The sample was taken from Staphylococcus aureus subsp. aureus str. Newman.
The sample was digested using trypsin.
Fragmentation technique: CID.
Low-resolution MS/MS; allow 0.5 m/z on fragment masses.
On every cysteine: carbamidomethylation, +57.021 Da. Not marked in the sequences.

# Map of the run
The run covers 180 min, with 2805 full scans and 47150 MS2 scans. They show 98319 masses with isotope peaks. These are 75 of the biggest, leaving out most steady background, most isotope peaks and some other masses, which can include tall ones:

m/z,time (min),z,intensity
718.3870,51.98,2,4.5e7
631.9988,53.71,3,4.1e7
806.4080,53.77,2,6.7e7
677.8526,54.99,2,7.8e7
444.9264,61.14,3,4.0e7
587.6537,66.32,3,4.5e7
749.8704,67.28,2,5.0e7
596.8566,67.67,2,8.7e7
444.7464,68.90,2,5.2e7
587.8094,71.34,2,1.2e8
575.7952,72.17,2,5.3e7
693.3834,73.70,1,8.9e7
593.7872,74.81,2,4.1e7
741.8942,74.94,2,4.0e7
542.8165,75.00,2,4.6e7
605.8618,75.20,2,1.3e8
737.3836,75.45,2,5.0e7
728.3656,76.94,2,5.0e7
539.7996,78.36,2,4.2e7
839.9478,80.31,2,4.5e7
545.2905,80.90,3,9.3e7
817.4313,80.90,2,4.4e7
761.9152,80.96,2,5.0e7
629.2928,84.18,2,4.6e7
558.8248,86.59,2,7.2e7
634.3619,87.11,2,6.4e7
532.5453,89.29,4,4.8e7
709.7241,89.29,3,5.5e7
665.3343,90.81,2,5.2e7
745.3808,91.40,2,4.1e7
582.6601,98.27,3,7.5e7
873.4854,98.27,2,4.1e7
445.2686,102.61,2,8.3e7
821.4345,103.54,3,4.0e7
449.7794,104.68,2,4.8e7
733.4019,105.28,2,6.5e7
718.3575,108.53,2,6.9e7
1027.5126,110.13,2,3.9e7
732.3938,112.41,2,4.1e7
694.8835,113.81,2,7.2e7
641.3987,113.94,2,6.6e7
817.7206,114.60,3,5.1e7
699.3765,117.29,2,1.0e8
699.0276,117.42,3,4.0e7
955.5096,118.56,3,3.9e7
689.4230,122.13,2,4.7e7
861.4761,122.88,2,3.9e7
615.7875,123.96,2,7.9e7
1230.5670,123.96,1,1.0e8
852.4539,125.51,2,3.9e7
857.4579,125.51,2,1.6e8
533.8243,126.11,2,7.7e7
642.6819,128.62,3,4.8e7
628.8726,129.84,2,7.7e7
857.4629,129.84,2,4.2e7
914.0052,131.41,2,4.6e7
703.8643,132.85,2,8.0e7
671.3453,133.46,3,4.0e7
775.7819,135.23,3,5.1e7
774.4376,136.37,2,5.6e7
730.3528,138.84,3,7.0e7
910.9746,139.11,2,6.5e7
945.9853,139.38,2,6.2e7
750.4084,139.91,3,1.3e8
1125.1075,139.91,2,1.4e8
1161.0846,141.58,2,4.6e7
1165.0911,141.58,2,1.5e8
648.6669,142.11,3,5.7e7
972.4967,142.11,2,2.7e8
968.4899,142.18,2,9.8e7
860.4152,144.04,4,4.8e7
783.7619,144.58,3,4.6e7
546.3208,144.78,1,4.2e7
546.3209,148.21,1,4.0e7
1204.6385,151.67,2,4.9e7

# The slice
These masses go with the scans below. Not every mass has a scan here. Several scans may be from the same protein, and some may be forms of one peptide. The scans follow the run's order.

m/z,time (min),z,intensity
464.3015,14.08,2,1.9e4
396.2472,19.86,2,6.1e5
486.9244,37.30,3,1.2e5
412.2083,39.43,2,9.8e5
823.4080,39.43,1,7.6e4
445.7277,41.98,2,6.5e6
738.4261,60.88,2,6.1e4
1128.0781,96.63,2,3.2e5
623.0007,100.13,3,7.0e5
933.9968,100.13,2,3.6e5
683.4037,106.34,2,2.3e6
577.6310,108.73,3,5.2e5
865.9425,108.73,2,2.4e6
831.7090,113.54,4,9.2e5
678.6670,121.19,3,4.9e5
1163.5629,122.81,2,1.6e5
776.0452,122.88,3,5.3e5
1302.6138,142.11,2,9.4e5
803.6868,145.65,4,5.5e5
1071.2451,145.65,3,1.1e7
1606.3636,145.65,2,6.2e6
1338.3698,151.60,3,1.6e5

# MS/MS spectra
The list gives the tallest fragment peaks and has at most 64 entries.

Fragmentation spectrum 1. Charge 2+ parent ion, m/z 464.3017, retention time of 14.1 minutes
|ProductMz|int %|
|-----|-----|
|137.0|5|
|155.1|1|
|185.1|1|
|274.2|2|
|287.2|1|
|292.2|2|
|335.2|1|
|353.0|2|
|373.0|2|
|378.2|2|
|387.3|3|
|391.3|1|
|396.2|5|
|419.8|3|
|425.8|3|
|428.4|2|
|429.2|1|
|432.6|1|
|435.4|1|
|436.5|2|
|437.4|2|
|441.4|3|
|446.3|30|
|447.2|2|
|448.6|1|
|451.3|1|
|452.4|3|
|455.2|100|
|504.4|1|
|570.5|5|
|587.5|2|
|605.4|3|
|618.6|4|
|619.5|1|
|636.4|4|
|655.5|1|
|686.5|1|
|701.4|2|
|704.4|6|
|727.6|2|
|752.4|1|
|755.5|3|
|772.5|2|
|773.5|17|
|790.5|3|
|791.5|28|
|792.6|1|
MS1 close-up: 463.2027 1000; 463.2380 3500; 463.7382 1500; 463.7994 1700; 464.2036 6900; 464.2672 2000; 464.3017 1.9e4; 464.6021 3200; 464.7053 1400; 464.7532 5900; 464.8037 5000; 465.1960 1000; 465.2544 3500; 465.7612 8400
Match: K[+8.0142]SVTLVHK[+8.0142]
Conf.: confident
Lower-ranked matches: none
Explained peaks: 292.2 = y_2, 605.4 = y_5, 704.4 = y_6, 791.5 = y_7, 636.4 = b_6, 773.5 = b_7, 755.5 = b_7-H2O, 455.2 = precursor-H2O^2+, 792.6 = y_7 iso1

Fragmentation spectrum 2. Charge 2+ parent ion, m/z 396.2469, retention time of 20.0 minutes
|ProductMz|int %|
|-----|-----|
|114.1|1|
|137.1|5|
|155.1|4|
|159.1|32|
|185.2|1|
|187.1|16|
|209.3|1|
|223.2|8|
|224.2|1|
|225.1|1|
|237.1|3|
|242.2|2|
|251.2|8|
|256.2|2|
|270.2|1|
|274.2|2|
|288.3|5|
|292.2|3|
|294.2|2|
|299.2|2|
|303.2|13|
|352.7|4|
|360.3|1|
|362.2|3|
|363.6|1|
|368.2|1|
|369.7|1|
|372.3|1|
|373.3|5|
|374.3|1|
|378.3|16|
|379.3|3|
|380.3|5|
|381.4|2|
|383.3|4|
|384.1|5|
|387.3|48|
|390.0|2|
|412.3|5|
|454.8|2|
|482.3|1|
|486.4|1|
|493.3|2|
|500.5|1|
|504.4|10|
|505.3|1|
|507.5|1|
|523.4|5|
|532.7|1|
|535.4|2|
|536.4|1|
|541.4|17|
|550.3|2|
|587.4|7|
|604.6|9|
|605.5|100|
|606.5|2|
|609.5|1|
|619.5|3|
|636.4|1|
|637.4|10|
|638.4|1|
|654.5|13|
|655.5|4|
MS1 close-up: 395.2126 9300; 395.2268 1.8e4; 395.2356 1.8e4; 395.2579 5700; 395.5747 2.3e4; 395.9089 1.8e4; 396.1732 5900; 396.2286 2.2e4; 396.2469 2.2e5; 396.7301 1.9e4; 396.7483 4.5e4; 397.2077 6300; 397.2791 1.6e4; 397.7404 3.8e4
Relative to scan 1, the neutral mass is about 136.11 Da lighter. The peaks in common include scan 1's y_2 and y_5. Moved by the same mass: scan 1's b_7 to 637.4 (b_6 here).
Match: SVTLVHK[+8.0142]
Conf.: confident
Lower-ranked matches: none
Explained peaks: 155.1 = y_1, 292.2 = y_2, 504.4 = y_4, 605.5 = y_5, 303.2 = y_5^2+, 352.7 = y_6^2+, 187.1 = b_2, 288.3 = b_3, 637.4 = b_6, 137.1 = y_1-H2O, 587.4 = y_5-H2O, 383.3 = b_4-H2O, 619.5 = b_6-H2O, 159.1 = a_2, 387.3 = precursor-H2O^2+, 505.3 = y_4 iso1, 606.5 = y_5 iso1, 638.4 = b_6 iso1

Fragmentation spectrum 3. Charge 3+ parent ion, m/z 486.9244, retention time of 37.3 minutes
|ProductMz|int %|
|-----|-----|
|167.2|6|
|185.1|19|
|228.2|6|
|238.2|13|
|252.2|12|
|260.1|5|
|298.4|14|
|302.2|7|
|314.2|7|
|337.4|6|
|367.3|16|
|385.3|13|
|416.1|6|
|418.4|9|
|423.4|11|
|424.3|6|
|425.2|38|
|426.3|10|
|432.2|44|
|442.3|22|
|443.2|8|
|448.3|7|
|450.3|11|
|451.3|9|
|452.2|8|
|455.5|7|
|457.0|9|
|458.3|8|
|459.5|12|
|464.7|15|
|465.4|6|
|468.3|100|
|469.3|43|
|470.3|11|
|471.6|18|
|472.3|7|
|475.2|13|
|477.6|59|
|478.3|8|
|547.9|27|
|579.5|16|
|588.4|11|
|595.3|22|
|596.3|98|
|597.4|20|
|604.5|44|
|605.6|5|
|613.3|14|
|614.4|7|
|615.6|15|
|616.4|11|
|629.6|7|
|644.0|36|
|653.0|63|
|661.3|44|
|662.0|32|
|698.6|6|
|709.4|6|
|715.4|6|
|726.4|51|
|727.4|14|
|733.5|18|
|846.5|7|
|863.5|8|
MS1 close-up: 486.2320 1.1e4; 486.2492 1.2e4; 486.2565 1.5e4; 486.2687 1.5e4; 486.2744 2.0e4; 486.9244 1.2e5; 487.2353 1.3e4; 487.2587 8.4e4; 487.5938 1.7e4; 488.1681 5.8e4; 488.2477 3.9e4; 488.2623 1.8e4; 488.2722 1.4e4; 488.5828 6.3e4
Match: HNITFIHPQSEK[+8.0142]
Conf.: confident
Lower-ranked matches: none
Explained peaks: 596.3 = y_5, 733.5 = y_6, 367.3 = y_6^2+, 846.5 = y_7, 547.9 = y_9^2+, 604.5 = y_10^2+, 661.3 = y_11^2+, 252.2 = b_2, 613.3 = b_5, 726.4 = b_6, 863.5 = b_7, 432.2 = b_7^2+, 588.4 = b_10^2+, 653.0 = b_11^2+, 715.4 = y_6-H2O, 448.3 = b_4-H2O, 709.4 = b_6-NH3, 644.0 = b_11-H2O^2+, 595.3 = b_5-H2O or y_10-H2O^2+, 597.4 = y_5 iso1, 614.4 = b_5 iso1, 727.4 = b_6 iso1

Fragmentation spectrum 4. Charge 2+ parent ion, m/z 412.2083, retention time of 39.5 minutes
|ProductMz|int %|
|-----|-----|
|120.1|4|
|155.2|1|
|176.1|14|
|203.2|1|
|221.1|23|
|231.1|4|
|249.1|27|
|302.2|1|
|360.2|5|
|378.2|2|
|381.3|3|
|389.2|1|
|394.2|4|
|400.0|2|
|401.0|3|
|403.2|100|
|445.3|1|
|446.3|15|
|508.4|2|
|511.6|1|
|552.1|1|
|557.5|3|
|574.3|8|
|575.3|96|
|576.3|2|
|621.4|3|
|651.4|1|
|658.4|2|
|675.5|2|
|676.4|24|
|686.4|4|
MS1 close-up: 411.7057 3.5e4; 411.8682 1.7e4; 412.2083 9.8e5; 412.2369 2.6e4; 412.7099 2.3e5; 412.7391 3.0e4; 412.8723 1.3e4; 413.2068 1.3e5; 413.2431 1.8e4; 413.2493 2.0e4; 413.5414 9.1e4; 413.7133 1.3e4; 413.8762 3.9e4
Match: FTEGSFK[+8.0142]
Conf.: confident
Lower-ranked matches: none
Explained peaks: 155.2 = y_1, 302.2 = y_2, 389.2 = y_3, 446.3 = y_4, 575.3 = y_5, 676.4 = y_6, 249.1 = b_2, 231.1 = b_2-H2O, 360.2 = b_3-H2O, 221.1 = a_2, 403.2 = precursor-H2O^2+, 576.3 = y_5 iso1

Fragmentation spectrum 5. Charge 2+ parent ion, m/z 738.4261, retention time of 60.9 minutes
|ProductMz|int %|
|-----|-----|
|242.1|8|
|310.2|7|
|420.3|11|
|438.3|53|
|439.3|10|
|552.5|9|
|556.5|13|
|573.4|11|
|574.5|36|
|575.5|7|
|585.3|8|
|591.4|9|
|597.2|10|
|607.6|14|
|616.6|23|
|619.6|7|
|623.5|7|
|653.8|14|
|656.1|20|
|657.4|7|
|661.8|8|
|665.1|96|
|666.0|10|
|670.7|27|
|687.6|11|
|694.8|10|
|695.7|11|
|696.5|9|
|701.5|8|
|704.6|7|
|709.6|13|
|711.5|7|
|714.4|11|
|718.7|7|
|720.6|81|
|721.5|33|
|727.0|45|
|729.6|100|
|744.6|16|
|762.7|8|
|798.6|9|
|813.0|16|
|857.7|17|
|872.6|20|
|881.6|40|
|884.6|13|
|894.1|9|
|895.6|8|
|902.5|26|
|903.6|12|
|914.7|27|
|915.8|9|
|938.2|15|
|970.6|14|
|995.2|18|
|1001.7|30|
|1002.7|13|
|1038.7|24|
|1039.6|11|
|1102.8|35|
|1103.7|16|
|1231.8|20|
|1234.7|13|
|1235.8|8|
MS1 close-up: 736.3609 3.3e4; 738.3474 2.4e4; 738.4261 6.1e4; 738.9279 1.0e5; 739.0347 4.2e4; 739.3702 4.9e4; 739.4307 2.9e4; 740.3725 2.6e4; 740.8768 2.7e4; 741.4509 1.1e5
Match: FPETSGIGIK[+8.0142]PVSK[+8.0142]
Conf.: confident
Lower-ranked matches: none
Explained peaks: 242.1 = y_2, 438.3 = y_4, 574.5 = y_5, 687.6 = y_6, 744.6 = y_7, 857.7 = y_8, 914.7 = y_9, 1001.7 = y_10, 1102.8 = y_11, 1231.8 = y_12, 616.6 = y_12^2+, 665.1 = y_13^2+, 902.5 = b_9, 1038.7 = b_10, 1234.7 = b_12, 556.5 = y_5-H2O, 714.4 = b_7-H2O, 884.6 = b_9-H2O, 591.4 = a_6, 704.6 = a_7, 729.6 = precursor-H2O^2+, 439.3 = y_4 iso1, 575.5 = y_5 iso1, 903.6 = b_9 iso1, 915.8 = y_9 iso1, 1002.7 = y_10 iso1, 1039.6 = b_10 iso1, 1103.7 = y_11 iso1, 1235.8 = b_12 iso1

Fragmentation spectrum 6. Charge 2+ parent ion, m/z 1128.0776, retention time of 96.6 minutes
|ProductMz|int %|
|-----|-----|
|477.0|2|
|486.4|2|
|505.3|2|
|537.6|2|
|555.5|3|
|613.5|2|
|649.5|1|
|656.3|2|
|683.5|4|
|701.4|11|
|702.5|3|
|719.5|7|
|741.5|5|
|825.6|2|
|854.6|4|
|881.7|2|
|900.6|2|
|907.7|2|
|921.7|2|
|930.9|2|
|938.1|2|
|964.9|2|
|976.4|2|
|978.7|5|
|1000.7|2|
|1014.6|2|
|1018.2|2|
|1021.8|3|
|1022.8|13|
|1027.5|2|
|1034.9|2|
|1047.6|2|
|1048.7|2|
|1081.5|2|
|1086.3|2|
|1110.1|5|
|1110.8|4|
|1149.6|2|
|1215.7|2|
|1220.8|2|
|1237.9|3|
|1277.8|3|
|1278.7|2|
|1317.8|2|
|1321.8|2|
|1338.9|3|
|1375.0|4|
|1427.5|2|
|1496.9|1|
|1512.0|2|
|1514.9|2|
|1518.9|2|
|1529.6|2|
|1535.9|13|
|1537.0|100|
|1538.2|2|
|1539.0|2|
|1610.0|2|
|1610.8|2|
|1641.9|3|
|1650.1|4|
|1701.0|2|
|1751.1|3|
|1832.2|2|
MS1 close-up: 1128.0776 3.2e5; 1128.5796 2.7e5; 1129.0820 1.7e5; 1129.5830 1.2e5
Match: MASSQTIPTTSQPAIGEWITK[+8.0142]
Conf.: confident
Lower-ranked matches: none
Explained peaks: 555.5 = y_4, 741.5 = y_6, 854.6 = y_7, 1022.8 = y_9, 1237.9 = y_11, 1338.9 = y_12, 1537.0 = y_14, 1650.1 = y_15, 825.6 = y_15^2+, 1751.1 = y_16, 505.3 = b_5, 719.5 = b_7, 1514.9 = b_15, 1701.0 = b_17, 1518.9 = y_14-H2O, 701.4 = b_7-H2O, 900.6 = b_9-NH3, 1000.7 = b_10-H2O, 1496.9 = b_15-H2O, 1538.2 = y_14 iso1

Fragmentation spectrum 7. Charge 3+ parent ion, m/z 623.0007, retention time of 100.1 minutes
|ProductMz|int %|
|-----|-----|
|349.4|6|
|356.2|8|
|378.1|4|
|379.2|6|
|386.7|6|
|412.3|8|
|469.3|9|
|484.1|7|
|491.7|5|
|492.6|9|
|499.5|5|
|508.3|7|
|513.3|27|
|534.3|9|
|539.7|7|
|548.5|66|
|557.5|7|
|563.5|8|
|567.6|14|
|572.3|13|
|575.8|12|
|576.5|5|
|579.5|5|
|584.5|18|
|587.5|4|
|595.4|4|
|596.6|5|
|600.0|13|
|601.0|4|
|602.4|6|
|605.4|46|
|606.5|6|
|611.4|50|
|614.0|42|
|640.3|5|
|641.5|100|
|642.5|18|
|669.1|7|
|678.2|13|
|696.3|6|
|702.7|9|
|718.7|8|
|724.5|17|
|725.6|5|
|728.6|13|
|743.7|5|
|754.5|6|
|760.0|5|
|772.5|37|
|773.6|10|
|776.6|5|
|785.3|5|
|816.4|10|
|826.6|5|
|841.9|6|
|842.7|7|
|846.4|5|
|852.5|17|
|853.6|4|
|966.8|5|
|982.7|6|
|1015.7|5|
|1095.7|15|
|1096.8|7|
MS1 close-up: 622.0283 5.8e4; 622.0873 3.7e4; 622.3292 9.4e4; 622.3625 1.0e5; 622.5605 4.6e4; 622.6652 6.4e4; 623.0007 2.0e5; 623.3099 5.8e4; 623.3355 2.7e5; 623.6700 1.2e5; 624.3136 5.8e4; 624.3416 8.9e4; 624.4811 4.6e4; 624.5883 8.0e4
Match: K[+8.0142]VIDFLQNEMGATNIR[+10.0083]
Conf.: confident
Lower-ranked matches: none
Explained peaks: 412.3 = y_3, 513.3 = y_4, 584.5 = y_5, 641.5 = y_6, 772.5 = y_7, 386.7 = y_7^2+, 1015.7 = y_9, 508.3 = y_9^2+, 572.3 = y_10^2+, 702.7 = y_12^2+, 760.0 = y_13^2+, 816.4 = y_14^2+, 349.4 = b_3, 611.4 = b_5, 724.5 = b_6, 852.5 = b_7, 484.1 = b_8^2+, 1095.7 = b_9, 548.5 = b_9^2+, 614.0 = b_10^2+, 678.2 = b_12^2+, 728.6 = b_13^2+, 754.5 = y_7-H2O, 725.6 = b_6 iso1, 773.6 = y_7 iso1, 853.6 = b_7 iso1, 1096.8 = b_9 iso1

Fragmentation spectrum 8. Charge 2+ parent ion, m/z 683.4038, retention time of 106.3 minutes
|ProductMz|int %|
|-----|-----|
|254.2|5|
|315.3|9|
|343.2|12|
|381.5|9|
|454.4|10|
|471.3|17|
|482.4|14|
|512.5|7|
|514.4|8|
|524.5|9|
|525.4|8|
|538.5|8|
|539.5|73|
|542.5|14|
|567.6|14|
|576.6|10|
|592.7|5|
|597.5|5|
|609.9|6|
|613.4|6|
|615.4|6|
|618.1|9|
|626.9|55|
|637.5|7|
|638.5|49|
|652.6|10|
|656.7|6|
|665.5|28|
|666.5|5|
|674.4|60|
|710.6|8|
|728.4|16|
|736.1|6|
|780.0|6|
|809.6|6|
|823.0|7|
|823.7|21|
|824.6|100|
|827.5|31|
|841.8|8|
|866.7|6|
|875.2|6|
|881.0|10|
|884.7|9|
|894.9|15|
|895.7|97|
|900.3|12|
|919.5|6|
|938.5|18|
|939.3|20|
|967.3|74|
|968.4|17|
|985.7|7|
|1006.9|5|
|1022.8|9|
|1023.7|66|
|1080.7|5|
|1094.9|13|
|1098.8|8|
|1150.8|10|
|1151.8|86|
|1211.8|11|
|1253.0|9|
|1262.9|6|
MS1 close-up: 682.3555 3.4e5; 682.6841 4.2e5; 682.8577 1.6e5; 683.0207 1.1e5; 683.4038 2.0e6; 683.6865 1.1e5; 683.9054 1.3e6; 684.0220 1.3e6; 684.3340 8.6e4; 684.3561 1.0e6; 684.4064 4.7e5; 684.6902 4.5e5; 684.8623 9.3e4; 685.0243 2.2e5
Match: ITGAQAWVGTLLK[+8.0142]
Conf.: confident
Lower-ranked matches: none
Explained peaks: 381.5 = y_3, 482.4 = y_4, 539.5 = y_5, 638.5 = y_6, 824.6 = y_7, 895.7 = y_8, 1023.7 = y_9, 512.5 = y_9^2+, 1094.9 = y_10, 1151.8 = y_11, 576.6 = y_11^2+, 1253.0 = y_12, 626.9 = y_12^2+, 343.2 = b_4, 471.3 = b_5, 542.5 = b_6, 728.4 = b_7, 827.5 = b_8, 884.7 = b_9, 985.7 = b_10, 1098.8 = b_11, 1211.8 = b_12, 567.6 = y_11-H2O^2+, 618.1 = y_12-H2O^2+, 254.2 = b_3-H2O, 454.4 = b_5-NH3, 710.6 = b_7-H2O, 809.6 = b_8-H2O, 866.7 = b_9-H2O, 1080.7 = b_11-H2O, 315.3 = a_4, 514.4 = a_6, 674.4 = precursor-H2O^2+

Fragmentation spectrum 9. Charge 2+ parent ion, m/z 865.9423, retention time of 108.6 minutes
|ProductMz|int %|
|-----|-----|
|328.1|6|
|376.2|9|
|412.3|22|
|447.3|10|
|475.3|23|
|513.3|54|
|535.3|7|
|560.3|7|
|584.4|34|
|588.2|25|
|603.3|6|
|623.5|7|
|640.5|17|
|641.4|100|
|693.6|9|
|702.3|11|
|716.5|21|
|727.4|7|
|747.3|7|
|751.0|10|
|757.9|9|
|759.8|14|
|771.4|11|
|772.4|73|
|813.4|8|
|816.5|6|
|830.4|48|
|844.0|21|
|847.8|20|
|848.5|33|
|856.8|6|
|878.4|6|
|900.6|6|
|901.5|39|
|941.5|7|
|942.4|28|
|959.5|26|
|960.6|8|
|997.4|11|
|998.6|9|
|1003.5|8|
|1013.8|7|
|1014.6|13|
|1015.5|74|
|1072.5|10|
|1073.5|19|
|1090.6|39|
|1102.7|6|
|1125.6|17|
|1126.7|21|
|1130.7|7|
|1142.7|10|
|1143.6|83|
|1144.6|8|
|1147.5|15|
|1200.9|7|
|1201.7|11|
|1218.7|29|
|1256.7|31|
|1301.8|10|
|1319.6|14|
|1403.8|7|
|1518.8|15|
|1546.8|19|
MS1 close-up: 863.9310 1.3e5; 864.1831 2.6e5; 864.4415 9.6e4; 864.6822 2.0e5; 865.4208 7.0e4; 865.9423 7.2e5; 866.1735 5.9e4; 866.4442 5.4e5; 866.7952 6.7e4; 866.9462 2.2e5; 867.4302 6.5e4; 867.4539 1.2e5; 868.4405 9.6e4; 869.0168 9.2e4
Compared with scan 7, this peptide measures about 136.11 Da lighter. Recurring here: that scan's y_4, y_5, y_6, y_7, y_9, y_12^2+, y_13^2+ and y_14^2+. Moved by the same mass: scan 7's b_5 to 475.3 (b_4 here), b_6 to 588.2 (b_5 here), b_7 to 716.5 (b_6 here), b_9 to 959.5 (b_8 here).
Match: VIDFLQNEMGATNIR[+10.0083]
Conf.: confident
Lower-ranked matches: none
Explained peaks: 412.3 = y_3, 513.3 = y_4, 584.4 = y_5, 641.4 = y_6, 772.4 = y_7, 901.5 = y_8, 1015.5 = y_9, 1143.6 = y_10, 1256.7 = y_11, 1403.8 = y_12, 702.3 = y_12^2+, 1518.8 = y_13, 759.8 = y_13^2+, 816.5 = y_14^2+, 328.1 = b_3, 475.3 = b_4, 588.2 = b_5, 716.5 = b_6, 830.4 = b_7, 959.5 = b_8, 1090.6 = b_9, 1147.5 = b_10, 1218.7 = b_11, 1319.6 = b_12, 1546.8 = b_14, 623.5 = y_6-H2O, 997.4 = y_9-H2O, 1125.6 = y_10-H2O, 693.6 = y_12-H2O^2+, 751.0 = y_13-H2O^2+, 813.4 = b_7-NH3, 941.5 = b_8-H2O, 942.4 = b_8-NH3, 1072.5 = b_9-H2O, 1073.5 = b_9-NH3, 447.3 = a_4, 560.3 = a_5, 856.8 = precursor-H2O^2+, 960.6 = b_8 iso1, 998.6 = y_9-H2O iso1, 1144.6 = y_10 iso1

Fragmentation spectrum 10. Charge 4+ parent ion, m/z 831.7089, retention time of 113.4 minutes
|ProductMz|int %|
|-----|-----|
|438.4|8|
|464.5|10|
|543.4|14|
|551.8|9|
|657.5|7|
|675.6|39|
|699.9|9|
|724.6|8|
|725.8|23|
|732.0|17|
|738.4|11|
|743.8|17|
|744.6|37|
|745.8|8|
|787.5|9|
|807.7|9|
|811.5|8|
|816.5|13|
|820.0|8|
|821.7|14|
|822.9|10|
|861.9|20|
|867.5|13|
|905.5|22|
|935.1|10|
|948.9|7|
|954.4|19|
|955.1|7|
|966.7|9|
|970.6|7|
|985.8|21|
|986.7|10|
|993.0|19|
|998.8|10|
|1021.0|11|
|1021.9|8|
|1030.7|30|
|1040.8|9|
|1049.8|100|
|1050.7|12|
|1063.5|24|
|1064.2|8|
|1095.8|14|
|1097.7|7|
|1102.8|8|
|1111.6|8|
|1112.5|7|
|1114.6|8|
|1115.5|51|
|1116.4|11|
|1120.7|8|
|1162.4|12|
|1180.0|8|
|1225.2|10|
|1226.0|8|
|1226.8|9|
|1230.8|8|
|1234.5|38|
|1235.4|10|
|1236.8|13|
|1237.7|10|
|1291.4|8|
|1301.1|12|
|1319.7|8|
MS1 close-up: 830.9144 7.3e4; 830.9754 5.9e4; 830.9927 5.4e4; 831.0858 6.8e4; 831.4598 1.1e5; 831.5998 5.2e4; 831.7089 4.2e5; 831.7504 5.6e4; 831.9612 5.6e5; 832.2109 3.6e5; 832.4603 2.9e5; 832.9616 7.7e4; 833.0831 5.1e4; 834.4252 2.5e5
Compared with scan 7, this peptide measures about 1456.83 Da heavier. Shared peaks include scan 7's b_6 and b_9. Shifted by that mass, divided by the ion's charge: scan 7's y_7^2+ to 1115.5 (y_21^2+ here), y_9^2+ to 1236.8 (y_23^2+ here), y_10^2+ to 1301.1 (y_24^2+ here).
Match: K[+8.0142]VIDFLQNEMGATNIR[+10.0083]FPETSGIGIK[+8.0142]PVSK[+8.0142]
Conf.: confident
Lower-ranked matches: none
Explained peaks: 438.4 = y_4, 744.6 = y_7, 821.7 = y_15^2+, 935.1 = y_17^2+, 985.8 = y_18^2+, 657.5 = y_18^3+, 1021.0 = y_19^2+, 1049.8 = y_20^2+, 1115.5 = y_21^2+, 1180.0 = y_22^2+, 1236.8 = y_23^2+, 1301.1 = y_24^2+, 954.4 = y_26^3+, 1063.5 = y_29^3+, 464.5 = b_4, 724.6 = b_6, 966.7 = b_8, 1095.8 = b_9, 1226.8 = b_10, 998.8 = b_17^2+, 1111.6 = b_19^2+, 1162.4 = b_20^2+, 1234.5 = b_22^2+, 1319.7 = b_24^2+, 1225.2 = b_22-H2O^2+, 1102.8 = y_11 or b_19-H2O^2+, 745.8 = y_7 iso1

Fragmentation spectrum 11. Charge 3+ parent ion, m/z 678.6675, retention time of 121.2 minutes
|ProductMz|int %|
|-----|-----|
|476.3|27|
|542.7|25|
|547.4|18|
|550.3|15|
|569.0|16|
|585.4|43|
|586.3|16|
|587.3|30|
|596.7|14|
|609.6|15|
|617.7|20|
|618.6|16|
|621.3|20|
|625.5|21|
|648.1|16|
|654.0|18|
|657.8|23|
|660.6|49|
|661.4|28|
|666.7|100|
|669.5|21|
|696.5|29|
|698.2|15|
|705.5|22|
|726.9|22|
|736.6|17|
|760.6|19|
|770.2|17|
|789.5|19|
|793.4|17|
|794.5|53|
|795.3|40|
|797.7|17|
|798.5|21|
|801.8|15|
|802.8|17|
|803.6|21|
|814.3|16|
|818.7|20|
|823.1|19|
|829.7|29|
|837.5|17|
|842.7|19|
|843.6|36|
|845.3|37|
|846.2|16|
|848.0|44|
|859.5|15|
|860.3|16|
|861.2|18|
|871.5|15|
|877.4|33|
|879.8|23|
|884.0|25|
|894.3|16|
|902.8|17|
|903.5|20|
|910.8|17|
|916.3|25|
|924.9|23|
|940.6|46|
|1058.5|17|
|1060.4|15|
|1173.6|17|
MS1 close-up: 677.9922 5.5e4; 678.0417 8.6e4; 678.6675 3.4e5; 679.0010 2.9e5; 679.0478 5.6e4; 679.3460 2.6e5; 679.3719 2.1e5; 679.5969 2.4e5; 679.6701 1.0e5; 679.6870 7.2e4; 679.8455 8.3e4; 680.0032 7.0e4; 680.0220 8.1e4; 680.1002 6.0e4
Match: LMDGAEEVSTSAFADELIK[+8.0142]
Conf.: leaning
Lower-ranked matches: none
Explained peaks: 625.5 = y_5, 696.5 = y_6, 843.6 = y_7, 845.3 = b_8, 596.7 = b_12^2+, 705.5 = b_14^2+, 884.0 = b_17^2+, 940.6 = b_18^2+, 587.3 = b_12-H2O^2+, 846.2 = b_8 iso1

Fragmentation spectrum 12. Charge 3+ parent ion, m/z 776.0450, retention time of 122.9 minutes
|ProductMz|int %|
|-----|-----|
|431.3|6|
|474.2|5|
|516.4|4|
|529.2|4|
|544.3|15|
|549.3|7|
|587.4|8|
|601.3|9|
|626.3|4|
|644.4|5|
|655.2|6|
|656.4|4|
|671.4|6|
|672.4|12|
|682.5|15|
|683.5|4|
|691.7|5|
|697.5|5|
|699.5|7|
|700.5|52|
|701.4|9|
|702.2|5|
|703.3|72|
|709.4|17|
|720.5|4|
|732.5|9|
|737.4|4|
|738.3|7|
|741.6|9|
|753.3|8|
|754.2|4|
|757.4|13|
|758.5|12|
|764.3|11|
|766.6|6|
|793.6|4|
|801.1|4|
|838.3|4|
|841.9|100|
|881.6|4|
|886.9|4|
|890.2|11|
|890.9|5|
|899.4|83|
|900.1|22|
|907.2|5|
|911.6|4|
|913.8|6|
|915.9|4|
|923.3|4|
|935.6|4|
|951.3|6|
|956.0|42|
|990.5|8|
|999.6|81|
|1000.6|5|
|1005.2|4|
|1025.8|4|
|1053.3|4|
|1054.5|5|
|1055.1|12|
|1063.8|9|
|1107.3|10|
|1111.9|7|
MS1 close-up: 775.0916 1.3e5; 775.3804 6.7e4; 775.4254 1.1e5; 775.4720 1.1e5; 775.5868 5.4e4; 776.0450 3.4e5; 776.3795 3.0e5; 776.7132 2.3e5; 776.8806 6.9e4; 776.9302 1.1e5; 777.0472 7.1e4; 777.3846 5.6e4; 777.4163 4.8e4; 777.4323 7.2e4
Match: LSQSLDPSTLFHLTDNEAGDR[+10.0083]
Conf.: confident
Lower-ranked matches: none
Explained peaks: 671.4 = y_6, 699.5 = y_12^2+, 793.6 = y_14^2+, 841.9 = y_15^2+, 899.4 = y_16^2+, 956.0 = y_17^2+, 999.6 = y_18^2+, 1063.8 = y_19^2+, 709.4 = y_19^3+, 1107.3 = y_20^2+, 529.2 = b_5, 644.4 = b_6, 720.5 = b_13^2+, 990.5 = y_18-H2O^2+, 626.3 = b_6-H2O

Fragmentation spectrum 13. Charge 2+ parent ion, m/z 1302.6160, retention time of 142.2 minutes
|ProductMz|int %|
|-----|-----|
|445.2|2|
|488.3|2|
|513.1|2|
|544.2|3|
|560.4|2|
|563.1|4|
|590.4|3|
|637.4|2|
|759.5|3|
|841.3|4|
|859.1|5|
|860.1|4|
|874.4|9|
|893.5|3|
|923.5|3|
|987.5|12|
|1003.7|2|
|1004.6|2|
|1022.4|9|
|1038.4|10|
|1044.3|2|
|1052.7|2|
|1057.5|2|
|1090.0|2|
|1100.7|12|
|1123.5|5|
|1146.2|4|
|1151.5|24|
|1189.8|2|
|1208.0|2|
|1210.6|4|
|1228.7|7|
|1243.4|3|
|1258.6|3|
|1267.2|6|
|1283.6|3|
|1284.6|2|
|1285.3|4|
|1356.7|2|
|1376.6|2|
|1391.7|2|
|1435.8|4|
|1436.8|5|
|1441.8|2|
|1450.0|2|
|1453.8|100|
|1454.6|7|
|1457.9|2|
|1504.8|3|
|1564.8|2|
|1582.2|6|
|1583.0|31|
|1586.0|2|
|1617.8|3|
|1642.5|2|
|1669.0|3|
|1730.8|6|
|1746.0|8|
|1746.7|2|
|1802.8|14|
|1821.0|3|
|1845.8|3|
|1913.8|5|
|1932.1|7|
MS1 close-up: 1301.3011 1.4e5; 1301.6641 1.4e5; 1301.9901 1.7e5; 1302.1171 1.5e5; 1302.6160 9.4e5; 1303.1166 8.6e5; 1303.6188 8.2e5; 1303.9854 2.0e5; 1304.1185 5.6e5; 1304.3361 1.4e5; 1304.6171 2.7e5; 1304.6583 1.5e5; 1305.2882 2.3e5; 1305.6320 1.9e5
Match: AIEMVEEGYEPQQIIDDLTNMR[+10.0083]
Conf.: confident
Lower-ranked matches: none
Explained peaks: 759.5 = y_6, 874.4 = y_7, 987.5 = y_8, 1100.7 = y_9, 1228.7 = y_10, 1356.7 = y_11, 1453.8 = y_12, 1583.0 = y_13, 1746.0 = y_14, 1802.8 = y_15, 1932.1 = y_16, 1146.2 = y_19^2+, 1267.2 = y_21^2+, 445.2 = b_4, 544.2 = b_5, 1022.4 = b_9, 1151.5 = b_10, 1376.6 = b_12, 1504.8 = b_13, 1617.8 = b_14, 1730.8 = b_15, 1845.8 = b_16, 1435.8 = y_12-H2O, 1436.8 = y_12-NH3, 1564.8 = y_13-H2O, 1913.8 = y_16-H2O, 841.3 = b_8-H2O, 1004.6 = b_9-H2O, 1123.5 = a_10, 1454.6 = y_12 iso1

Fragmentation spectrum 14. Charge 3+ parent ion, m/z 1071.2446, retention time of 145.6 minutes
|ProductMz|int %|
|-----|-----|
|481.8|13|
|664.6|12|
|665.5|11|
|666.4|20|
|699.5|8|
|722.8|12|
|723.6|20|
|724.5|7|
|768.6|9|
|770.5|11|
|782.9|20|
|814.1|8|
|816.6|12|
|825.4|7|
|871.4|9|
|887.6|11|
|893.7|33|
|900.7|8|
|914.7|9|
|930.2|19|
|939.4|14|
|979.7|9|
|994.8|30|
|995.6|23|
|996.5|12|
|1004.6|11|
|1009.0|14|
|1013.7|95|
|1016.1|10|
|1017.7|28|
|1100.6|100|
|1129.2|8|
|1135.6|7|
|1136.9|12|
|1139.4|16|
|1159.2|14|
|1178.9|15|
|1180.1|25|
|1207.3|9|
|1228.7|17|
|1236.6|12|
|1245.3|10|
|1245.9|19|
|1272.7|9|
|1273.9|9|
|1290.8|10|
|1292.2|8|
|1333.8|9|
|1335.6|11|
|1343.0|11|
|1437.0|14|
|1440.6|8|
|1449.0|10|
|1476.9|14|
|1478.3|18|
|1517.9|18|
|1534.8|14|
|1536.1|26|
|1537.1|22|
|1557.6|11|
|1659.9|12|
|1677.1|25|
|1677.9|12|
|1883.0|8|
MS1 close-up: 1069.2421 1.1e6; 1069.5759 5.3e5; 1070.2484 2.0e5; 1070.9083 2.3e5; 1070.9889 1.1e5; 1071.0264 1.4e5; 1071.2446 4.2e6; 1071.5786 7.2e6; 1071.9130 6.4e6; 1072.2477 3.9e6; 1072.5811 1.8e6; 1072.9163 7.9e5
Match: ITQGTEGLNVPNEPIIPFIIGDGIGPDIWK[+8.0142]
Conf.: fairly confident
Lower-ranked matches: none
Explained peaks: 723.6 = y_6, 893.7 = y_8, 1178.9 = y_11, 1536.1 = y_14, 825.4 = y_15^2+, 930.2 = y_17^2+, 994.8 = y_18^2+, 1100.6 = y_20^2+, 1292.2 = y_24^2+, 914.7 = b_9, 1013.7 = b_10, 1677.1 = b_16, 887.6 = b_17^2+, 1017.7 = b_19^2+, 1245.3 = b_24^2+, 1236.6 = b_24-H2O^2+, 1273.9 = b_25^2+ or y_12-H2O, 724.5 = y_6 iso1, 1537.1 = y_14 iso1

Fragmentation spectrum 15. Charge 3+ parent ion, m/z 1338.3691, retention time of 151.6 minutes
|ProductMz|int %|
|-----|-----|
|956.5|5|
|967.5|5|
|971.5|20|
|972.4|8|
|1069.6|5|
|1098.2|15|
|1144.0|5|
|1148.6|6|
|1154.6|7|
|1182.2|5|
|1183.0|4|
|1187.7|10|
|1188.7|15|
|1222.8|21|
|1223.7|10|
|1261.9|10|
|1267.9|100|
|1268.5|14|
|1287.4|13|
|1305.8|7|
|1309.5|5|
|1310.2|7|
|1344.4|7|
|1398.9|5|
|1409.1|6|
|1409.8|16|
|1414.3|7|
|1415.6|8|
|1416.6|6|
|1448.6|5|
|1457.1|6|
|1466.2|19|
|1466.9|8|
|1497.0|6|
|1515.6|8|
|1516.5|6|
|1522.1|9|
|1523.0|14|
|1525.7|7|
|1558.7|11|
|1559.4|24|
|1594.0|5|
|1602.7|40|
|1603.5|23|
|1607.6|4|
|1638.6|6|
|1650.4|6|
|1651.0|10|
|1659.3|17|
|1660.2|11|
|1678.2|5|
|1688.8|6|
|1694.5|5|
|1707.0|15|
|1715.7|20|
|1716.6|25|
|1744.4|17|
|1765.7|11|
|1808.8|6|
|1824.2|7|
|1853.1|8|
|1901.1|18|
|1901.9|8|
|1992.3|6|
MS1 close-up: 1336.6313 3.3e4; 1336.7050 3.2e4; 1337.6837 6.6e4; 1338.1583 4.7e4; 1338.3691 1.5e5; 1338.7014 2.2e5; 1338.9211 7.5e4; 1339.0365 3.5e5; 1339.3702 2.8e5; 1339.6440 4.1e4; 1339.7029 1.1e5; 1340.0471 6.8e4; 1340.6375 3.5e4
Match: VNPSSVILSSVLMLEHLGWQEAADK[+8.0142]ITDSIEDTIASK[+8.0142]
Conf.: fairly confident
Lower-ranked matches: none
Explained peaks: 971.5 = y_9, 1187.7 = y_11, 1466.2 = y_26^2+, 1515.6 = y_27^2+, 1558.7 = y_28^2+, 1602.7 = y_29^2+, 1659.3 = y_30^2+, 1715.7 = y_31^2+, 1808.8 = y_33^2+, 1707.0 = b_16, 1522.1 = b_28^2+, 1222.8 = y_22^2+ or b_23-H2O^2+, 1287.4 = y_23^2+ or b_36^3+, 972.4 = y_9 iso1

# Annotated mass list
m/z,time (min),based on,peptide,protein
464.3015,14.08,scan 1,K[+8.0142]SVTLVHK[+8.0142],icd
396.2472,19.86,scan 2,SVTLVHK[+8.0142],icd
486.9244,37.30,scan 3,HNITFIHPQSEK[+8.0142],isochorismate synthase (A0A0H3KFK7)
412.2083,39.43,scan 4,FTEGSFK[+8.0142],icd
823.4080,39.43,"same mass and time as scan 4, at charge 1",FTEGSFK[+8.0142],icd
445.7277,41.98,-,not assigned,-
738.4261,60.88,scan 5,FPETSGIGIK[+8.0142]PVSK[+8.0142],icd
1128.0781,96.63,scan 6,MASSQTIPTTSQPAIGEWITK[+8.0142],DegV domain-containing protein (P0A0N2)
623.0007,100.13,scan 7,K[+8.0142]VIDFLQNEMGATNIR[+10.0083],icd
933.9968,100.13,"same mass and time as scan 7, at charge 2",K[+8.0142]VIDFLQNEMGATNIR[+10.0083],icd
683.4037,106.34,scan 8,ITGAQAWVGTLLK[+8.0142],DegV domain-containing protein (P0A0N2)
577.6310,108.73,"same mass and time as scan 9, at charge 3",VIDFLQNEMGATNIR[+10.0083],icd
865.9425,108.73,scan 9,VIDFLQNEMGATNIR[+10.0083],icd
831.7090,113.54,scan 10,K[+8.0142]VIDFLQNEMGATNIR[+10.0083]FPETSGIGIK[+8.0142]PVSK[+8.0142],icd
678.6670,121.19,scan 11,LMDGAEEVSTSAFADELIK[+8.0142] (uncertain),"icd, if the peptide is right"
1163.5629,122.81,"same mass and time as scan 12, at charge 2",LSQSLDPSTLFHLTDNEAGDR[+10.0083],isochorismate synthase (A0A0H3KFK7)
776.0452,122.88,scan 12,LSQSLDPSTLFHLTDNEAGDR[+10.0083],isochorismate synthase (A0A0H3KFK7)
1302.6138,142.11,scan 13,AIEMVEEGYEPQQIIDDLTNMR[+10.0083],DegV domain-containing protein (P0A0N2)
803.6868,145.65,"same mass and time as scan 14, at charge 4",ITQGTEGLNVPNEPIIPFIIGDGIGPDIWK[+8.0142],icd
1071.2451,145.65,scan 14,ITQGTEGLNVPNEPIIPFIIGDGIGPDIWK[+8.0142],icd
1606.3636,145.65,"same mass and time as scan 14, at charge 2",ITQGTEGLNVPNEPIIPFIIGDGIGPDIWK[+8.0142],icd
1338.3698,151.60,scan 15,VNPSSVILSSVLMLEHLGWQEAADK[+8.0142]ITDSIEDTIASK[+8.0142],icd

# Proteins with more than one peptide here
- Scans 1, 2, 4, 5, 7, 9, 10, 14 and 15: 9 peptides of Isocitrate dehydrogenase [NADP] (icd, P65099). These scans cover residues 6-35, 164-193, 213-220, 226-232 and 356-392 of its 422 residues. Scan 11 may belong here too.
- Scans 3 and 12: 2 peptides of isochorismate synthase (NWMN_0912, A0A0H3KFK7). These scans cover residues 31-51 and 91-102 of its 456 residues.
- Scans 6, 8 and 13: 3 peptides of DegV domain-containing protein (P0A0N2). These scans cover residues 53-73, 132-153 and 174-186 of its 288 residues.